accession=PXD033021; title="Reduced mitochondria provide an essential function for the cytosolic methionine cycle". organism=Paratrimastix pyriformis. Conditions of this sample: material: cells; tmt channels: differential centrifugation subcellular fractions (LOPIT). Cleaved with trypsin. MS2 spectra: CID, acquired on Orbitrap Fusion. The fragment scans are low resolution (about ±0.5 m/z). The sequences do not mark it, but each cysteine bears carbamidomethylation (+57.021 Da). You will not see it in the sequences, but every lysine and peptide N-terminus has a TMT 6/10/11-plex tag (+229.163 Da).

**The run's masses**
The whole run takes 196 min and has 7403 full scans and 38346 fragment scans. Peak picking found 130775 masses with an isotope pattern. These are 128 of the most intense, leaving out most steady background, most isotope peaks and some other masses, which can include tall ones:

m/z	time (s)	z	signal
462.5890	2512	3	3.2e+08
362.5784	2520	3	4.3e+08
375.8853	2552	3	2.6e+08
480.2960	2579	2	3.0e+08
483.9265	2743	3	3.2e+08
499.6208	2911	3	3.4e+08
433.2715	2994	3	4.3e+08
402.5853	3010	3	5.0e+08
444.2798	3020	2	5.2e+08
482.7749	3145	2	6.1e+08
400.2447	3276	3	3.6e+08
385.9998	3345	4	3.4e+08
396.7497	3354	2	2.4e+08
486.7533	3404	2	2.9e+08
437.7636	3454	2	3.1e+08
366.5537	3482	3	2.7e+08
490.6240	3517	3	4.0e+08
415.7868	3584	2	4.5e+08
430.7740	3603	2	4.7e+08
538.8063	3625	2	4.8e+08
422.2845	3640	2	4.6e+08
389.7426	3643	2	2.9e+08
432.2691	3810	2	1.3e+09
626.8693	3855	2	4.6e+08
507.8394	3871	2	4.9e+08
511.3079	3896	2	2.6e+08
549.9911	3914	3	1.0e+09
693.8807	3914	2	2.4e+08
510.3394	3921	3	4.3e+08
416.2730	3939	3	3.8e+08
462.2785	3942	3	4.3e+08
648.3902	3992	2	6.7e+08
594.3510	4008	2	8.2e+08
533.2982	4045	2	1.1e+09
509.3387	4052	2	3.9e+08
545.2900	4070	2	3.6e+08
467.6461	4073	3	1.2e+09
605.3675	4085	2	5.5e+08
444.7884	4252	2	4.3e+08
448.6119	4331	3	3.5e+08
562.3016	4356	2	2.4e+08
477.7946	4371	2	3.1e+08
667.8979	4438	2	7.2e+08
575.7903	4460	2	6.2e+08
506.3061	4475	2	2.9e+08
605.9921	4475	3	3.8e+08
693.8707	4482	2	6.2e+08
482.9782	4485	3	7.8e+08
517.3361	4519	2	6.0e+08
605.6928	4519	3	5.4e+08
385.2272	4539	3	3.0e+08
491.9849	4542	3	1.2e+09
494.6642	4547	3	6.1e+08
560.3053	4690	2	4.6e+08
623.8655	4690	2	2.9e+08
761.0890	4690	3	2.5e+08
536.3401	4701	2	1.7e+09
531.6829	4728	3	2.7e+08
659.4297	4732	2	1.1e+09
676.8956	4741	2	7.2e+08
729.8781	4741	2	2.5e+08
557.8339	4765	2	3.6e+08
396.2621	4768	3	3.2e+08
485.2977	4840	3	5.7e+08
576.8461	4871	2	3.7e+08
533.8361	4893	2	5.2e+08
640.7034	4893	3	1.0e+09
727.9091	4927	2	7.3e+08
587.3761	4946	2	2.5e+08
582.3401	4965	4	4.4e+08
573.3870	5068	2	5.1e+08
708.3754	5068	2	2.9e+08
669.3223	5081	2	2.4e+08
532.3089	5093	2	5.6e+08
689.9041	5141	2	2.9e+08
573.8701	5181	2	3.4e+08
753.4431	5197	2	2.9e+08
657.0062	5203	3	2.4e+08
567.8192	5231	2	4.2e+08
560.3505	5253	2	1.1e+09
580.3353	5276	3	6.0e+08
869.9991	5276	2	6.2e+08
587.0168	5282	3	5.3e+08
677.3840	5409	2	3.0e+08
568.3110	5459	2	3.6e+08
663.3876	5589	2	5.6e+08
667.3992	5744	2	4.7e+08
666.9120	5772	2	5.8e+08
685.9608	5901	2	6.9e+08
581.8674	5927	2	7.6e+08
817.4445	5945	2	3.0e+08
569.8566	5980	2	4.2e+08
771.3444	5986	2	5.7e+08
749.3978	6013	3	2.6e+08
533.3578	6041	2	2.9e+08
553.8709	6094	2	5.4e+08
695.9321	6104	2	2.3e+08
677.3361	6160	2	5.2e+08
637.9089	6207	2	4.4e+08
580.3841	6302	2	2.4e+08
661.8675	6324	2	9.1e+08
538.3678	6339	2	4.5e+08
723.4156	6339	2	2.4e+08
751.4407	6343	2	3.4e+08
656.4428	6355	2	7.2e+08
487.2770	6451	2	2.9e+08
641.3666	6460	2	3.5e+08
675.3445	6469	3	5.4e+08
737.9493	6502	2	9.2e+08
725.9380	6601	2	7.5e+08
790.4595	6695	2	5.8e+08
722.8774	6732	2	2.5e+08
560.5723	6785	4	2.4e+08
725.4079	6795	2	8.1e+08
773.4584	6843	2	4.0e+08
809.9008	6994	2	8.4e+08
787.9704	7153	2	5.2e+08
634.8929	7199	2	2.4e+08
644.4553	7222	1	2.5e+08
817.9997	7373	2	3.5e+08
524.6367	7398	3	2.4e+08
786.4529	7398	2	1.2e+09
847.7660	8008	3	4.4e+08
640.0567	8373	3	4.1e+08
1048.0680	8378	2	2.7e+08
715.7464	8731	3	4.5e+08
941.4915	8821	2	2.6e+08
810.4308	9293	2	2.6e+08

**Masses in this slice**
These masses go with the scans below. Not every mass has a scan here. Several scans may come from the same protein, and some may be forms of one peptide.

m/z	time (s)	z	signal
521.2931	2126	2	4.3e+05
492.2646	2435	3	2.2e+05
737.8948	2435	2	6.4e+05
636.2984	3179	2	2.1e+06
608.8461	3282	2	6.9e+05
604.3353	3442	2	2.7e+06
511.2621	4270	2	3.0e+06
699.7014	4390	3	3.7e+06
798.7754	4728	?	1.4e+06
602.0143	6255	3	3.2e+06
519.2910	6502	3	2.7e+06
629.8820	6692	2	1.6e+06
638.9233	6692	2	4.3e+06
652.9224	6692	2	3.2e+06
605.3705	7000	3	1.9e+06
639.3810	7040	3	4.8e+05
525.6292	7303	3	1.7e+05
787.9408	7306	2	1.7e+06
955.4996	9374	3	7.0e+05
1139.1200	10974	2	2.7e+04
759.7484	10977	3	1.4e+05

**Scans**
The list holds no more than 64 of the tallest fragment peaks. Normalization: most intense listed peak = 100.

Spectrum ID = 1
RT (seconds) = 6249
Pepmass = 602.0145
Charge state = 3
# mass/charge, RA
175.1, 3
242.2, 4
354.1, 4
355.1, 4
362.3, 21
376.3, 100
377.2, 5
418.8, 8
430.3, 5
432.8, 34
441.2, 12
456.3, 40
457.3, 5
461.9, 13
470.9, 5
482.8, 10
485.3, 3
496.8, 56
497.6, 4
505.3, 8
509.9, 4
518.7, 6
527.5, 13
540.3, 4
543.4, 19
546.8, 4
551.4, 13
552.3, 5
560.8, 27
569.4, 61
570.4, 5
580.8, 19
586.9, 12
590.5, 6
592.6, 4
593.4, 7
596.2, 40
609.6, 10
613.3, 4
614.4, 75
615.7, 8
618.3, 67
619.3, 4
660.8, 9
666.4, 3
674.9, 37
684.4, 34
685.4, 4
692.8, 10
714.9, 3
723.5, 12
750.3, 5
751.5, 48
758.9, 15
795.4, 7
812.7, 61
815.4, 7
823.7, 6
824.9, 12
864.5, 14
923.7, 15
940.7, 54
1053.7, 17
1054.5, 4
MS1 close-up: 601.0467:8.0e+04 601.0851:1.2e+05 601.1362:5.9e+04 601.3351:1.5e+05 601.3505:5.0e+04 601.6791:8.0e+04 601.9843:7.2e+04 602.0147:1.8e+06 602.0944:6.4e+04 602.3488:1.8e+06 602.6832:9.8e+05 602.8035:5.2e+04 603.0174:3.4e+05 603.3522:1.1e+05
Candidates:
1. EALAHLQQDLPALR - 99%
What each peak is: y1 (175.1), b5++ (376.3), b2 (430.3), b6++ (432.8), y4 (456.3), y4 isotope (457.3), y8-H2O++ (461.9), y8++ (470.9), y13+++ (482.8), b7++ (496.8), y9++ (527.5), b3 (543.4), y5-H2O (551.4), y5-H2O isotope (552.3), b8++ (560.8), y5 (569.4), y5 isotope (570.4), y10-H2O++ (586.9), b9-H2O++ (609.6), b4 (614.4), b9++ (618.3), b10++ (674.9), y6 (684.4), y6 isotope (685.4), b5 (751.5), b12++ (758.9), y7-NH3 (795.4), y7 (812.7), b6 (864.5), y8 (940.7), y9 (1053.7), y9 isotope (1054.5)

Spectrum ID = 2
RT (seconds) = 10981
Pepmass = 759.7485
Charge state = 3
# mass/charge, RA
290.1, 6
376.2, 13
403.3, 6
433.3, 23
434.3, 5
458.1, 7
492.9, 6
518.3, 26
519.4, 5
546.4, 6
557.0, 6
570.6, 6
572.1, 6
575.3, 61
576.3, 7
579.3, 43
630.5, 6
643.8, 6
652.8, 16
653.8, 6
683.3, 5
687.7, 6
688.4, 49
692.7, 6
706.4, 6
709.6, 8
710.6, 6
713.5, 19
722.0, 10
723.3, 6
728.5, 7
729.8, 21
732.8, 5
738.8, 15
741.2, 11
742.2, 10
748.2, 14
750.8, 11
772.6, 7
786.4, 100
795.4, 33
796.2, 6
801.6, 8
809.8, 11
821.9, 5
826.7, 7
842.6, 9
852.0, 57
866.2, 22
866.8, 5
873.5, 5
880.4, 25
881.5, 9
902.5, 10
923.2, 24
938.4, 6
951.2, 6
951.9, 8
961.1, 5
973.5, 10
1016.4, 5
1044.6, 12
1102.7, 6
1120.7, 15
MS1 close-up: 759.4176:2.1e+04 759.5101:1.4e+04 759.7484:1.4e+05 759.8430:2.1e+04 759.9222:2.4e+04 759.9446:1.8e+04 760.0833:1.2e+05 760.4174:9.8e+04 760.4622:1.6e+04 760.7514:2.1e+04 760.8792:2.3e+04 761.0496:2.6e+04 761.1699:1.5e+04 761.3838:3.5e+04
Candidates:
1. VQDSLTGNIFATLIGDLDR - 99%
What each peak is: y2 (290.1), y3 (403.3), y4 (518.3), y4 isotope (519.4), y5 (575.3), y5 isotope (576.3), b9++ (579.3), b10++ (652.8), y6 (688.4), b12-H2O++ (729.8), b12++ (738.8), b5 (772.6), b13-H2O++ (786.4), b13++ (795.4), y7 or y15-NH3++ (801.6), y15++ (809.8), b14++ (852.0), b6 (873.5), b15++ (880.4), y8 (902.5), y9 (973.5), b8 (1044.6), y10 (1120.7)

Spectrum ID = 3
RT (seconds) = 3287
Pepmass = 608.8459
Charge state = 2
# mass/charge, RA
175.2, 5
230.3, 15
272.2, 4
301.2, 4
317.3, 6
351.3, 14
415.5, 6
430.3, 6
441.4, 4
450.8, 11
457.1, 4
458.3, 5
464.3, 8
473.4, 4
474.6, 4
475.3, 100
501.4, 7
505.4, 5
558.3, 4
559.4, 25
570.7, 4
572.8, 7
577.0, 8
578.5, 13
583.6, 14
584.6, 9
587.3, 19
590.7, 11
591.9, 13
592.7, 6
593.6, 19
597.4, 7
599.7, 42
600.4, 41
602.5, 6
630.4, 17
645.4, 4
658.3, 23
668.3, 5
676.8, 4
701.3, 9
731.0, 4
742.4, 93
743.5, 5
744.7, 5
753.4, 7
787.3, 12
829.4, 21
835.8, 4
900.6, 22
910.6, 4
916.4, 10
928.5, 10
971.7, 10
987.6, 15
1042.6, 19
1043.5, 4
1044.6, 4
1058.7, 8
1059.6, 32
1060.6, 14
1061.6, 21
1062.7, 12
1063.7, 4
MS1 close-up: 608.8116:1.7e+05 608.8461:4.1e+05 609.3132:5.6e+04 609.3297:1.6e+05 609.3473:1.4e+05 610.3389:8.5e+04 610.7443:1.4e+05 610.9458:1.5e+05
Candidates:
1. SLEAAQAAAR - 99%
What each peak is: y1 (175.2), b2 (430.3), y9++ (450.8), b3 (559.4), y6 (587.3), p-H2O++ (599.7), a4 (602.5), b4 (630.4), y7 (658.3), b5 (701.3), y8 (787.3), b6 (829.4), y9 or b7 (900.6), b8 (971.7), b9 (1042.6), b9 isotope (1043.5)

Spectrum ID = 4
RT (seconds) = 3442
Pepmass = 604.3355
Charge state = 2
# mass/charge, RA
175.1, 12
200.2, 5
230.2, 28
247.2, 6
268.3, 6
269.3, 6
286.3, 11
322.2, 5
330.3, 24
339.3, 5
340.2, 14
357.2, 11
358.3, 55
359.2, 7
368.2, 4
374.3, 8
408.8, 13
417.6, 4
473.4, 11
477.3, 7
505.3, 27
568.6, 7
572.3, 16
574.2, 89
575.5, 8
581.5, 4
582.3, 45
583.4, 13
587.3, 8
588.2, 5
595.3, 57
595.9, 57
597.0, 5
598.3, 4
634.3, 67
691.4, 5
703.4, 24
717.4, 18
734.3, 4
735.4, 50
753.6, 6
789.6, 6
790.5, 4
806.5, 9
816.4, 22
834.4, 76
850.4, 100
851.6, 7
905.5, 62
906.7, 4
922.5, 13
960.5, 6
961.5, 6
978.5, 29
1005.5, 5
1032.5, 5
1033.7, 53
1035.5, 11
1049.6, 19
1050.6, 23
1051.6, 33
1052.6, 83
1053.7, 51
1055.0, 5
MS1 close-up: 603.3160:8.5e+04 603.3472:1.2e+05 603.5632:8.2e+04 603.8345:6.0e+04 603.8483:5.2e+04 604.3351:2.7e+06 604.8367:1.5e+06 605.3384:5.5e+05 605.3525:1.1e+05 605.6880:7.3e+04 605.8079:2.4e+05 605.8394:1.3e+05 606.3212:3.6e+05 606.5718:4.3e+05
Candidates:
1. QFETVAQR - 99%
What each peak is: y1 (175.1), a1 (330.3), y3-NH3 (357.2), b1 (358.3), b1 isotope (359.2), y3 (374.3), y4 (473.4), a2 (477.3), b2 (505.3), y5 (574.2), p-H2O++ (595.3), b3 (634.3), y6 (703.4), b4-H2O (717.4), b4 (735.4), a5 (806.5), b5-H2O (816.4), b5 (834.4), y7 (850.4), y7 isotope (851.6), b6 (905.5), b6 isotope (906.7)

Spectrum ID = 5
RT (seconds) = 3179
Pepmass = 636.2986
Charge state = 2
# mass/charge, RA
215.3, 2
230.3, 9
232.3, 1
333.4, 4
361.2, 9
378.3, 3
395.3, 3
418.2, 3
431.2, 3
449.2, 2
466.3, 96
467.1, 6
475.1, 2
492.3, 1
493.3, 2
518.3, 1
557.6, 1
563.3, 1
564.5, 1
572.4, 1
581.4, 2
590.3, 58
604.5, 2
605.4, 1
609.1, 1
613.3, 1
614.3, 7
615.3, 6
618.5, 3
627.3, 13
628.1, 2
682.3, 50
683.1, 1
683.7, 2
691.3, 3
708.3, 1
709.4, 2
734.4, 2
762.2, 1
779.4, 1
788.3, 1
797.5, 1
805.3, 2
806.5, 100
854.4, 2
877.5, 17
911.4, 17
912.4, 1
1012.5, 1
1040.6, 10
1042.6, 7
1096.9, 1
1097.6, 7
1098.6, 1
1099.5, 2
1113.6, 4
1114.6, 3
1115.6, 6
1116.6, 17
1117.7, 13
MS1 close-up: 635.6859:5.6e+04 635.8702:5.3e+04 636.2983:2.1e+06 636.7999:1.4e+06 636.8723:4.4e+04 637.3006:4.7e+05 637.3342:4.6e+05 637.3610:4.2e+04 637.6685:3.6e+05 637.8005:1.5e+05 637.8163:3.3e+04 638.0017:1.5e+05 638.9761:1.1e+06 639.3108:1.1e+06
Candidates:
1. MGGDTDAYGR - 99%
What each peak is: a1 (333.4), b1 (361.2), y3-NH3 (378.3), y3 (395.3), b2 (418.2), y4-NH3 (449.2), y4 (466.3), y4 isotope (467.1), y5 (581.4), b4 (590.3), p-H2O++ (627.3), y6 (682.3), b5 (691.3), b6 (806.5), y8 (854.4), b7 (877.5), y9 (911.4), y9 isotope (912.4), b8 (1040.6), b9 (1097.6), b9 isotope (1098.6)

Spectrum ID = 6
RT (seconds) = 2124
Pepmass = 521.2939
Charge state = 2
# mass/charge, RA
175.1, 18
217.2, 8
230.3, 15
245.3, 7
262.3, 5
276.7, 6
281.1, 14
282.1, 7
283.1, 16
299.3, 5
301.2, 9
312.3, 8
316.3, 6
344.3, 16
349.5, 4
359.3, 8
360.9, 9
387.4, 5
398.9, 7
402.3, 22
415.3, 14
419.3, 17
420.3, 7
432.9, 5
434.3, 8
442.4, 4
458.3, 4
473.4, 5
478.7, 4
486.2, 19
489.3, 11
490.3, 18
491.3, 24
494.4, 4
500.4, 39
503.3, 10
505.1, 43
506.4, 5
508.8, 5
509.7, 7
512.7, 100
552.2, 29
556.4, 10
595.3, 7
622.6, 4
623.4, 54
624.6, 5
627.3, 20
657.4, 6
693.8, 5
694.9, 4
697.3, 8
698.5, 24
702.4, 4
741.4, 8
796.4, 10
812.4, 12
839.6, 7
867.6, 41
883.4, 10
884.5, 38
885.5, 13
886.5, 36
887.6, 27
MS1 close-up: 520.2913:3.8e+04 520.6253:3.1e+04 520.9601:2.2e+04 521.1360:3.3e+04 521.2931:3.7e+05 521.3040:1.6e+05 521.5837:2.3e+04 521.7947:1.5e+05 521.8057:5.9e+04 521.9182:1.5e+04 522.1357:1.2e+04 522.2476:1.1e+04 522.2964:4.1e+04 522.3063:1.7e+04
Candidates:
1. NAHAPFR - 99%
What each peak is: y1 (175.1), b4++ (312.3), a1 (316.3), b1 (344.3), b5++ (360.9), a2 (387.4), y3-NH3 (402.3), b2 (415.3), y3 (419.3), b6++ (434.3), y4 (490.3), p-H2O++ (512.7), b3 (552.2), b4 (623.4), b4 isotope (624.6), y5 (627.3), y6 (698.5), b5-H2O (702.4), a6 (839.6), b6 (867.6)

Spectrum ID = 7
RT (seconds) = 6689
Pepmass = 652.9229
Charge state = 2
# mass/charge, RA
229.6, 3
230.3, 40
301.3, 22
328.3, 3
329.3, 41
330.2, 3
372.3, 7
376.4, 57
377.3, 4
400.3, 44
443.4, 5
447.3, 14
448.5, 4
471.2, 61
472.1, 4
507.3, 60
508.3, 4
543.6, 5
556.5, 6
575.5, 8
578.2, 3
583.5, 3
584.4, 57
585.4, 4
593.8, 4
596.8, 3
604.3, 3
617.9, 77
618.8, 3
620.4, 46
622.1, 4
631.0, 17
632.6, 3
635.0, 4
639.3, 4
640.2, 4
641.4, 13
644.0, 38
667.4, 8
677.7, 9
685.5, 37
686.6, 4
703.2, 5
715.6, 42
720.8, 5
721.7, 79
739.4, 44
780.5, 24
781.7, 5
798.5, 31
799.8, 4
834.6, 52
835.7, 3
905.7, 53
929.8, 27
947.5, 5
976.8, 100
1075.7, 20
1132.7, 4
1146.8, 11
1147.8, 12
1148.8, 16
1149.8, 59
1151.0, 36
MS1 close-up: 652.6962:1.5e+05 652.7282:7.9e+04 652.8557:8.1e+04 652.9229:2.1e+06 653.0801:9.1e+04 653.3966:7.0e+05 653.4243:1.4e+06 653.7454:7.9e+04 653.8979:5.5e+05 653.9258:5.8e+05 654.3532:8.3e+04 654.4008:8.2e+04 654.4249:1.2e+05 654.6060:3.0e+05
Candidates:
1. VAALTLMK - 99%
What each peak is: a1 (301.3), b1 (329.3), a2 (372.3), y1 (376.4), y1 isotope (377.3), b2 (400.3), a3 (443.4), b3 (471.2), b3 isotope (472.1), y2 (507.3), y2 isotope (508.3), a4 (556.5), b4 (584.4), b4 isotope (585.4), y3 (620.4), p-H2O++ (644.0), b5-H2O (667.4), b5 (685.5), b5 isotope (686.6), y4 (721.7), b6-H2O (780.5), b6 (798.5), y5 (834.6), y5 isotope (835.7), y6 (905.7), y7 (976.8)

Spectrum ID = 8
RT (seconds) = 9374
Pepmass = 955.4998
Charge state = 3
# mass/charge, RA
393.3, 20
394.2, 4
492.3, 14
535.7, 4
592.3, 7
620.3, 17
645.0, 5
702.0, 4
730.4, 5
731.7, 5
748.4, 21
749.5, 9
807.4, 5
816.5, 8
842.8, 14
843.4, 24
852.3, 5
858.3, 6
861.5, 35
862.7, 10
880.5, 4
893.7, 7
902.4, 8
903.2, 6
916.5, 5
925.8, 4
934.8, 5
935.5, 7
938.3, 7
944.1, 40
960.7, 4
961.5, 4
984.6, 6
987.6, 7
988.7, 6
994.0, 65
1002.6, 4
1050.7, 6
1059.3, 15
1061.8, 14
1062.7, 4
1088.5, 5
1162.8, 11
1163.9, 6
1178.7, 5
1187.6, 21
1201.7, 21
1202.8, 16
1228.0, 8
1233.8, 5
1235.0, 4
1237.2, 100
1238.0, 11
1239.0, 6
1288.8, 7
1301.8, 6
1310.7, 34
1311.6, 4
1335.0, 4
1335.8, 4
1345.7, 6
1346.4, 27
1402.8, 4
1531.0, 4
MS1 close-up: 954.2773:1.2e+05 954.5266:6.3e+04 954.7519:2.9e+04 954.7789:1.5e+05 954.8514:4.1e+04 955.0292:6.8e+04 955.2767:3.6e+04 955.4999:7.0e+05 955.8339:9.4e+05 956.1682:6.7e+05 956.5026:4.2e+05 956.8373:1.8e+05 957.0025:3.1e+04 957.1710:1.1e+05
Candidates:
1. LEDGDVETLSGGGATATTVLQQVFAR - 99%
What each peak is: y3 (393.3), y3 isotope (394.2), y4 (492.3), y5 (620.3), y6 (748.4), y6 isotope (749.5), b15++ (816.5), b6 (858.3), y7 (861.5), b18-H2O++ (944.1), y8 (960.7), b7 (987.6), b7 isotope (988.7), b19-H2O++ (994.0), b19++ (1002.6), b20++ (1059.3), y9 (1061.8), y9 isotope (1062.7), b8 (1088.5), y10 (1162.8), y10 isotope (1163.9), b9 (1201.7), b9 isotope (1202.8), y11 (1233.8), y11 isotope (1235.0), b10 (1288.8), y12 (1335.0), y12 isotope (1335.8), b11 (1345.7), b12 (1402.8), b14 (1531.0)

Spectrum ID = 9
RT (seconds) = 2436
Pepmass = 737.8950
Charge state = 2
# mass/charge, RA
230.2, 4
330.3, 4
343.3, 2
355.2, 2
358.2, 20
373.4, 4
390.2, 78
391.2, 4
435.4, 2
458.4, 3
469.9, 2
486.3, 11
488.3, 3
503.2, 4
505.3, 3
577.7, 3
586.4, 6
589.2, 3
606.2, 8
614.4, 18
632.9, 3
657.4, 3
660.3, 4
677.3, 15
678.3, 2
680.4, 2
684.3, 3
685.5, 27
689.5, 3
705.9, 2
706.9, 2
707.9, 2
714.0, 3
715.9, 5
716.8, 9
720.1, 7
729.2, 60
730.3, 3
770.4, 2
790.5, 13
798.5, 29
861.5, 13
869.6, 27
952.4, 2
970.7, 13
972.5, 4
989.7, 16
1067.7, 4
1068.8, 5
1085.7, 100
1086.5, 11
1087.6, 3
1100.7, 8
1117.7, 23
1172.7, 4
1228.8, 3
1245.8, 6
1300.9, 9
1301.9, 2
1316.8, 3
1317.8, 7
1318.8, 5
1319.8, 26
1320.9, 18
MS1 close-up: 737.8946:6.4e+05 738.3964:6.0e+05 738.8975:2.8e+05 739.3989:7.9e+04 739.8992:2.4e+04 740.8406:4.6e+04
Candidates:
1. QQQALATDSQR - 99%
What each peak is: a1 (330.3), b1 (358.2), y3 (390.2), y3 isotope (391.2), a2 (458.4), b2 (486.3), y4-NH3 (488.3), y4 (505.3), a3 (586.4), y5-NH3 (589.2), y5 (606.2), b3 (614.4), a4 (657.4), y6-NH3 (660.3), y6 (677.3), y6 isotope (678.3), b4 (685.5), p-H2O++ (729.2), y7 (790.5), b5 (798.5), y8 (861.5), b6 (869.6), b7 (970.7), y9-NH3 (972.5), y9 (989.7), b8-H2O (1067.7), b8 (1085.7), b8 isotope (1086.5), y10 (1117.7), b9 (1172.7), b10 (1300.9), b10 isotope (1301.9)

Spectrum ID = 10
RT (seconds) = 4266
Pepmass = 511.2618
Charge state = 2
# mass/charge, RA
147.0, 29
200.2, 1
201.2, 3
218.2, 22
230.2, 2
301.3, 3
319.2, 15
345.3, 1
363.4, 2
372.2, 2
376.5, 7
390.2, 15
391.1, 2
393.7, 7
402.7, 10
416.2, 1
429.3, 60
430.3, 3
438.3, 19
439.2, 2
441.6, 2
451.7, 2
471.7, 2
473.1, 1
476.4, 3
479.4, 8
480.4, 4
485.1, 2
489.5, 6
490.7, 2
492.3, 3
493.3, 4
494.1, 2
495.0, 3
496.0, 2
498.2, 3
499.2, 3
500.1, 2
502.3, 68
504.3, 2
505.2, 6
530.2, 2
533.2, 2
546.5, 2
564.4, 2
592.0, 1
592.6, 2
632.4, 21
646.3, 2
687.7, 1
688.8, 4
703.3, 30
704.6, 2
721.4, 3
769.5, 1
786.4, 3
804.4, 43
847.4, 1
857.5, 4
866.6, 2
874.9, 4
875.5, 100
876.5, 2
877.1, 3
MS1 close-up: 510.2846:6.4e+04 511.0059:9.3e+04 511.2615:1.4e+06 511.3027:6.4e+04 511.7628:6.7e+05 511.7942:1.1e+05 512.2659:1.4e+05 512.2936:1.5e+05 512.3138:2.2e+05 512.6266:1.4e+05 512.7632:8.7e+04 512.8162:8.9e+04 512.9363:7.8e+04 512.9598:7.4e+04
Candidates:
1. DMGVATAQ - 99%
What each peak is: y1 (147.0), y2-NH3 (201.2), y2 (218.2), y3-H2O (301.3), y3 (319.2), y4 (390.2), y4 isotope (391.1), b2 (476.4), p-H2O++ (502.3), a3 (505.2), b3 (533.2), b4 (632.4), b5 (703.3), b6-H2O (786.4), b6 (804.4), b7-H2O (857.5), b7 (875.5), b7 isotope (876.5)

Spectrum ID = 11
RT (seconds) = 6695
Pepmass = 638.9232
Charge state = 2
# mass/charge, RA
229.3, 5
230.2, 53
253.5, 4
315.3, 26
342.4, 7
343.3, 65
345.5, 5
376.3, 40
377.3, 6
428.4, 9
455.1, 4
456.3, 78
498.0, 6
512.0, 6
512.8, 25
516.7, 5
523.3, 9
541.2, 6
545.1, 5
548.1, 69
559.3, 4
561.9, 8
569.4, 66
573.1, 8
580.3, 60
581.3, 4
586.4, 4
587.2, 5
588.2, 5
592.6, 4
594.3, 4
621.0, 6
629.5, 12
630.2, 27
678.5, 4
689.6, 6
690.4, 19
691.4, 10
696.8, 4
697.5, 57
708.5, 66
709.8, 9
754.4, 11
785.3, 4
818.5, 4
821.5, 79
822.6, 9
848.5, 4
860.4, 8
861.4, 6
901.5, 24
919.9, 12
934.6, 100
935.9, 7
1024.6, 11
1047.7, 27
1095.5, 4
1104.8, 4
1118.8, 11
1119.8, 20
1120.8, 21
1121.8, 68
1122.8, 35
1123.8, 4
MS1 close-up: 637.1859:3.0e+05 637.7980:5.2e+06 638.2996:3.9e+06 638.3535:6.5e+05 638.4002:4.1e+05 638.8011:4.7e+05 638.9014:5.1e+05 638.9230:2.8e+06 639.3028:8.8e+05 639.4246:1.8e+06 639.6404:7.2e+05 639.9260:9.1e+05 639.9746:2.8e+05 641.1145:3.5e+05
Candidates:
1. IIIQGFK - 99%
What each peak is: a1 (315.3), b1 (343.3), y1 (376.3), y1 isotope (377.3), a2 (428.4), b2 (456.3), y2 (523.3), b3 (569.4), y3 (580.3), y3 isotope (581.3), p-H2O++ (630.2), y4-H2O (690.4), b4 (697.5), y4 (708.5), b5 (754.4), y5 (821.5), y5 isotope (822.6), b6 (901.5), y6 (934.6)

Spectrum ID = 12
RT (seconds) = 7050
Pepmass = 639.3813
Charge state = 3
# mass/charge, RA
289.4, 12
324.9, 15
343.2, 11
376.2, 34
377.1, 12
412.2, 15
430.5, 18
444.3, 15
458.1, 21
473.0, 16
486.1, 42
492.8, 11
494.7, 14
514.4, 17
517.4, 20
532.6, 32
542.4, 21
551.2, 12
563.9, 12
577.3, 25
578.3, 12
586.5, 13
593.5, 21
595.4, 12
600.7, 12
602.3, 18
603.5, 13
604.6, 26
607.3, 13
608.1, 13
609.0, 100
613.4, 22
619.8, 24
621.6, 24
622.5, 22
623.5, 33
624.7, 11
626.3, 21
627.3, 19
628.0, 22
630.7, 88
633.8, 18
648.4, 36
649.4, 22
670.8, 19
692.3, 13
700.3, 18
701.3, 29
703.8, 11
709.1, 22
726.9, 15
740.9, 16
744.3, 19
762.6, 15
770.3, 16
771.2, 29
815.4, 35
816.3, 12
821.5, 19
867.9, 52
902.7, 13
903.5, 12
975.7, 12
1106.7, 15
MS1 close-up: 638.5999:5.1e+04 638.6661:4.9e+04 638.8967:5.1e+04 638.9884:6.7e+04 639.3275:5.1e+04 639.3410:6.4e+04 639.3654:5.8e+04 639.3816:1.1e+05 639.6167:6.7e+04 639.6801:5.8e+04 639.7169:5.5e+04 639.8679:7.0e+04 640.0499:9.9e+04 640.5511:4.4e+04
Candidates:
1. LPHAPAATLNALSAALR - 99%
What each peak is: b3++ (289.4), b4++ (324.9), b1 (343.2), y4-H2O or a2 (412.2), b7++ (444.3), b8-H2O++ (486.1), b8++ (494.7), y5 (517.4), y11++ or b9++ (551.2), b3 (577.3), b3 isotope (578.3), y12++ (586.5), y6-NH3 (613.4), y6 (630.7), b4 (648.4), y7 (701.3), b13++ (744.3), y8 (815.4)

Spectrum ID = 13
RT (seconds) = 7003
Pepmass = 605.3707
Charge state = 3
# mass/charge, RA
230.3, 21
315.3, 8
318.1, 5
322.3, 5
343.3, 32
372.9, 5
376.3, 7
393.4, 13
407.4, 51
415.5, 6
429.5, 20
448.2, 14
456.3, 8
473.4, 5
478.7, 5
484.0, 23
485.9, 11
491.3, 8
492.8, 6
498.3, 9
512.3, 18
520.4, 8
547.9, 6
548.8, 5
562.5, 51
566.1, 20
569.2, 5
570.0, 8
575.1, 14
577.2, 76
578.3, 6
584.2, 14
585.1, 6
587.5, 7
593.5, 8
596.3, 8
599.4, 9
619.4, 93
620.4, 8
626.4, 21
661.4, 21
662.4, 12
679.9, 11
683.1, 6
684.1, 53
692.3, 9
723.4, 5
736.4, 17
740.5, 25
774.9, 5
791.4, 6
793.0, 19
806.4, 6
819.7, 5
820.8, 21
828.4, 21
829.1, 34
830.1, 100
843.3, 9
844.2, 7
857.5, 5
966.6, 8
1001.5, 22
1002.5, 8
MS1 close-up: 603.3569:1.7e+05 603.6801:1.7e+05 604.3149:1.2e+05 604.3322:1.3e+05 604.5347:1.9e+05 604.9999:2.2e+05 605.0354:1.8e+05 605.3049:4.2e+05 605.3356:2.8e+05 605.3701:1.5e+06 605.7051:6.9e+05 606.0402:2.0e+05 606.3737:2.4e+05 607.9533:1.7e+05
Candidates:
1. LLKPLVDELCR - 99%
What each peak is: a1 (315.3), y2-NH3 (318.1), b1 (343.3), b3++ (407.4), y3 (448.2), b2 (456.3), b5++ (512.3), y4 (577.2), y4 isotope (578.3), p-H2O+++ (599.4), b7++ (619.4), y9++ (679.9), b8++ (684.1), y5 (692.3), y10++ (736.4), b9++ (740.5), y6 (791.4), b10++ (820.8), y8 (1001.5), y8 isotope (1002.5)

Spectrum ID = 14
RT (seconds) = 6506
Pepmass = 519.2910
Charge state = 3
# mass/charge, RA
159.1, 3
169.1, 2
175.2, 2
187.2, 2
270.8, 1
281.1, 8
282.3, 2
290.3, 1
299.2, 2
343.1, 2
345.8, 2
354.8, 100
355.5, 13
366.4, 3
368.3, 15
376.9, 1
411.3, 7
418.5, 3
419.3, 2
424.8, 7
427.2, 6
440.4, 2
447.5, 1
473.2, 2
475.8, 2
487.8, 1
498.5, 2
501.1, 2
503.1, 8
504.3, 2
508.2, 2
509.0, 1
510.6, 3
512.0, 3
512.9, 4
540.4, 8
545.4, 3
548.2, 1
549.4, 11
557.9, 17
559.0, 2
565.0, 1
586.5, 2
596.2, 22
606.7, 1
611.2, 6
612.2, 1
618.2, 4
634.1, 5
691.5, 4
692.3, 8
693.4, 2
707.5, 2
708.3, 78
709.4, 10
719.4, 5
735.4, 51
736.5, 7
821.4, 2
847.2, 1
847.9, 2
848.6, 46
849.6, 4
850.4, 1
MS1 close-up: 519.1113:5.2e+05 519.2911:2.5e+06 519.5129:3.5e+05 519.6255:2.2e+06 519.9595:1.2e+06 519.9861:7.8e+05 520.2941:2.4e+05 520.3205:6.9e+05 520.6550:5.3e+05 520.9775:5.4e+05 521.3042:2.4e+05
Candidates:
1. ATFWIPALHDR - 99%
What each peak is: imm W (159.1), y1 (175.2), y6++ (354.8), b4++ (368.3), y7++ (411.3), b5++ (424.8), y3 (427.2), y4 (540.4), b3 (549.4), y5 (611.2), y5 isotope (612.2), b9++ (634.1), y6 (708.3), y6 isotope (709.4), b4 (735.4), b4 isotope (736.5), b5 (848.6), b5 isotope (849.6)

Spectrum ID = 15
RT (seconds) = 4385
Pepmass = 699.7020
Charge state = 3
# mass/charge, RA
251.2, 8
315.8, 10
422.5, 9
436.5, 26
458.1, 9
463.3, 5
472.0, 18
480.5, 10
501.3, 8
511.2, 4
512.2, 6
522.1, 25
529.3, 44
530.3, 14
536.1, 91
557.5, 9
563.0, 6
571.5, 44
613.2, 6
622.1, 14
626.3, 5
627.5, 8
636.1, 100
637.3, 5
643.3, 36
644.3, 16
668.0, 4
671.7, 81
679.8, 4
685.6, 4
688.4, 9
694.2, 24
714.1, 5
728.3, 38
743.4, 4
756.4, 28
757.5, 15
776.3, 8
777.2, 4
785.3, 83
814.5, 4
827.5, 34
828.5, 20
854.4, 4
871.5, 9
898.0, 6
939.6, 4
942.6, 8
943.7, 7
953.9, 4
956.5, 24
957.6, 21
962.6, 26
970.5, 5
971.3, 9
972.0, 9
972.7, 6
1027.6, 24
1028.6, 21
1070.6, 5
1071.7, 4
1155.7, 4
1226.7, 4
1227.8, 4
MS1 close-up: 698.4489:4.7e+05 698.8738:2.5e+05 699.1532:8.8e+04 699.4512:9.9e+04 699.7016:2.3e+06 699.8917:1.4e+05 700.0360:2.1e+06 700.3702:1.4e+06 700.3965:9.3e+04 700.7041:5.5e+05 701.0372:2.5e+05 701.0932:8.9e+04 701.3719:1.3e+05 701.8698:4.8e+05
Candidates:
1. RDELQAQAEALNPQER - 99%
What each peak is: b2++ (251.2), b3++ (315.8), b5++ (436.5), b6++ (472.0), b2 (501.3), y4-H2O (511.2), y4-NH3 (512.2), y4 (529.3), y4 isotope (530.3), b7++ (536.1), b8++ (571.5), y5-NH3 (626.3), b9++ (636.1), y5 (643.3), y5 isotope (644.3), b10++ (671.7), b11++ (728.3), b4 (743.4), y6 (756.4), y6 isotope (757.5), b12++ (785.3), y7 (827.5), y7 isotope (828.5), b5-NH3 (854.4), b5 (871.5), y8-NH3 (939.6), b6 (942.6), y8 (956.5), y9 (1027.6), b7 (1070.6), b7 isotope (1071.7), y10 (1155.7), y11 (1226.7), y11 isotope (1227.8)

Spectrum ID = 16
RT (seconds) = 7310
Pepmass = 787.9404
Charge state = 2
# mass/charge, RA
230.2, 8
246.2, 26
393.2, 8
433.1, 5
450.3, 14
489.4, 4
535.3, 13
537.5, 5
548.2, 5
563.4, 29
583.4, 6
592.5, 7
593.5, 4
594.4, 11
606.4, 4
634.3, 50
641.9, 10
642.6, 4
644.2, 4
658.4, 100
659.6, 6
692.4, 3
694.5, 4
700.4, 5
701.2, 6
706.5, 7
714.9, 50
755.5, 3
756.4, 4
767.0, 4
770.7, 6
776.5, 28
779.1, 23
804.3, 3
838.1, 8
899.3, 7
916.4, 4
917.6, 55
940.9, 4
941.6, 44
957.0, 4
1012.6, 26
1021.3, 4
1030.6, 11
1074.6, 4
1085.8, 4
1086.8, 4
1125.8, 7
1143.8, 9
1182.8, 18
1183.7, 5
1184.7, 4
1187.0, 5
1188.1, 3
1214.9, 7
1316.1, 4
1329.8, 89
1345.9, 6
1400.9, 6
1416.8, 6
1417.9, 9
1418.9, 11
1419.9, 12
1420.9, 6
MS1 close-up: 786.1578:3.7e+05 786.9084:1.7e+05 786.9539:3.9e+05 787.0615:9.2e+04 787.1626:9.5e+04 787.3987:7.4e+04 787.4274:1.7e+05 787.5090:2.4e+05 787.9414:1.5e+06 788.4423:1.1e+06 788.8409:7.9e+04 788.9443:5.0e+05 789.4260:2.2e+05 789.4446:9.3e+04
Candidates:
1. YGLAPADILADAR - 99%
What each peak is: y2 (246.2), b1 (393.2), b2 (450.3), a3 (535.3), b3 (563.4), a4 (606.4), b4 (634.3), y6 (658.4), y7-H2O (755.5), y7-NH3 (756.4), p-H2O++ (779.1), b7 (917.6), y9 (941.6), y10 (1012.6), b8 (1030.6), b9 (1143.8), y12 (1182.8), y12 isotope (1183.7), b11 (1329.8), b12 (1400.9)

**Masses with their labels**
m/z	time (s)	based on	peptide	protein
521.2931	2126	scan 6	NAHAPFR	Nucleolar 27S pre-rRNA processing Urb2/Npa2 C-terminal domain-containing protein (A0ABQ8USQ2)
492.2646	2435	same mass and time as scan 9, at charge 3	QQQALATDSQR	Structural maintenance of chromosomes protein (A0ABQ8UV10)
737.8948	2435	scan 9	QQQALATDSQR	Structural maintenance of chromosomes protein (A0ABQ8UV10)
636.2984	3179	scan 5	MGGDTDAYGR	Structural maintenance of chromosomes protein (A0ABQ8UV10)
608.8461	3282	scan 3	SLEAAQAAAR	Nucleolar 27S pre-rRNA processing Urb2/Npa2 C-terminal domain-containing protein (A0ABQ8USQ2)
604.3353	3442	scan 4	QFETVAQR	Structural maintenance of chromosomes protein (A0ABQ8UV10)
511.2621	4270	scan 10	DMGVATAQ	Ribosome biogenesis protein NOP53 (A0ABQ8UM05)
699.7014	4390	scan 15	RDELQAQAEALNPQER	Structural maintenance of chromosomes protein (A0ABQ8UV10)
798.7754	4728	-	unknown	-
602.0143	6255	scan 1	EALAHLQQDLPALR	Structural maintenance of chromosomes protein (A0ABQ8UV10)
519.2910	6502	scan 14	ATFWIPALHDR	Nucleolar 27S pre-rRNA processing Urb2/Npa2 C-terminal domain-containing protein (A0ABQ8USQ2)
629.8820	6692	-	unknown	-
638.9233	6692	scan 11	IIIQGFK	Structural maintenance of chromosomes protein (A0ABQ8UV10)
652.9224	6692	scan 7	VAALTLMK	Structural maintenance of chromosomes protein (A0ABQ8UV10)
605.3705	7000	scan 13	LLKPLVDELCR	Nucleolar 27S pre-rRNA processing Urb2/Npa2 C-terminal domain-containing protein (A0ABQ8USQ2)
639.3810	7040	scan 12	LPHAPAATLNALSAALR	Nucleolar 27S pre-rRNA processing Urb2/Npa2 C-terminal domain-containing protein (A0ABQ8USQ2)
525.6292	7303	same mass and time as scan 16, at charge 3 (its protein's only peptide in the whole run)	YGLAPADILADAR	Adhesive plaque matrix protein (A0ABQ8ULY4) (rests on one peptide)
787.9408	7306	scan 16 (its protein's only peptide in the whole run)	YGLAPADILADAR	Adhesive plaque matrix protein (A0ABQ8ULY4) (rests on one peptide)
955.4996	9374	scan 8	LEDGDVETLSGGGATATTVLQQVFAR	Nucleolar 27S pre-rRNA processing Urb2/Npa2 C-terminal domain-containing protein (A0ABQ8USQ2)
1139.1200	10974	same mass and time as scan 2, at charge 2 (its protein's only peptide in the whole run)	VQDSLTGNIFATLIGDLDR	Ubiquitin-conjugating enzyme (A0ABQ8ULJ2) (rests on one peptide)
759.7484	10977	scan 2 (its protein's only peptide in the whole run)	VQDSLTGNIFATLIGDLDR	Ubiquitin-conjugating enzyme (A0ABQ8ULJ2) (rests on one peptide)

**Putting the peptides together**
- Scans 1, 4, 5, 7, 9, 11 and 15: 7 peptides of Structural maintenance of chromosomes protein (PAPYR_1950, A0ABQ8UV10). These scans cover residues 24-30, 162-169, 349-358, 417-424, 820-833, 865-880 and 936-946 of its 1380 residues.
- Scans 3, 6, 8, 12, 13 and 14: 6 peptides of Nucleolar 27S pre-rRNA processing Urb2/Npa2 C-terminal domain-containing protein (PAPYR_2978, A0ABQ8USQ2). These scans cover residues 218-234, 363-388, 841-851, 1761-1770, 1778-1784 and 1837-1847 of its 1858 residues.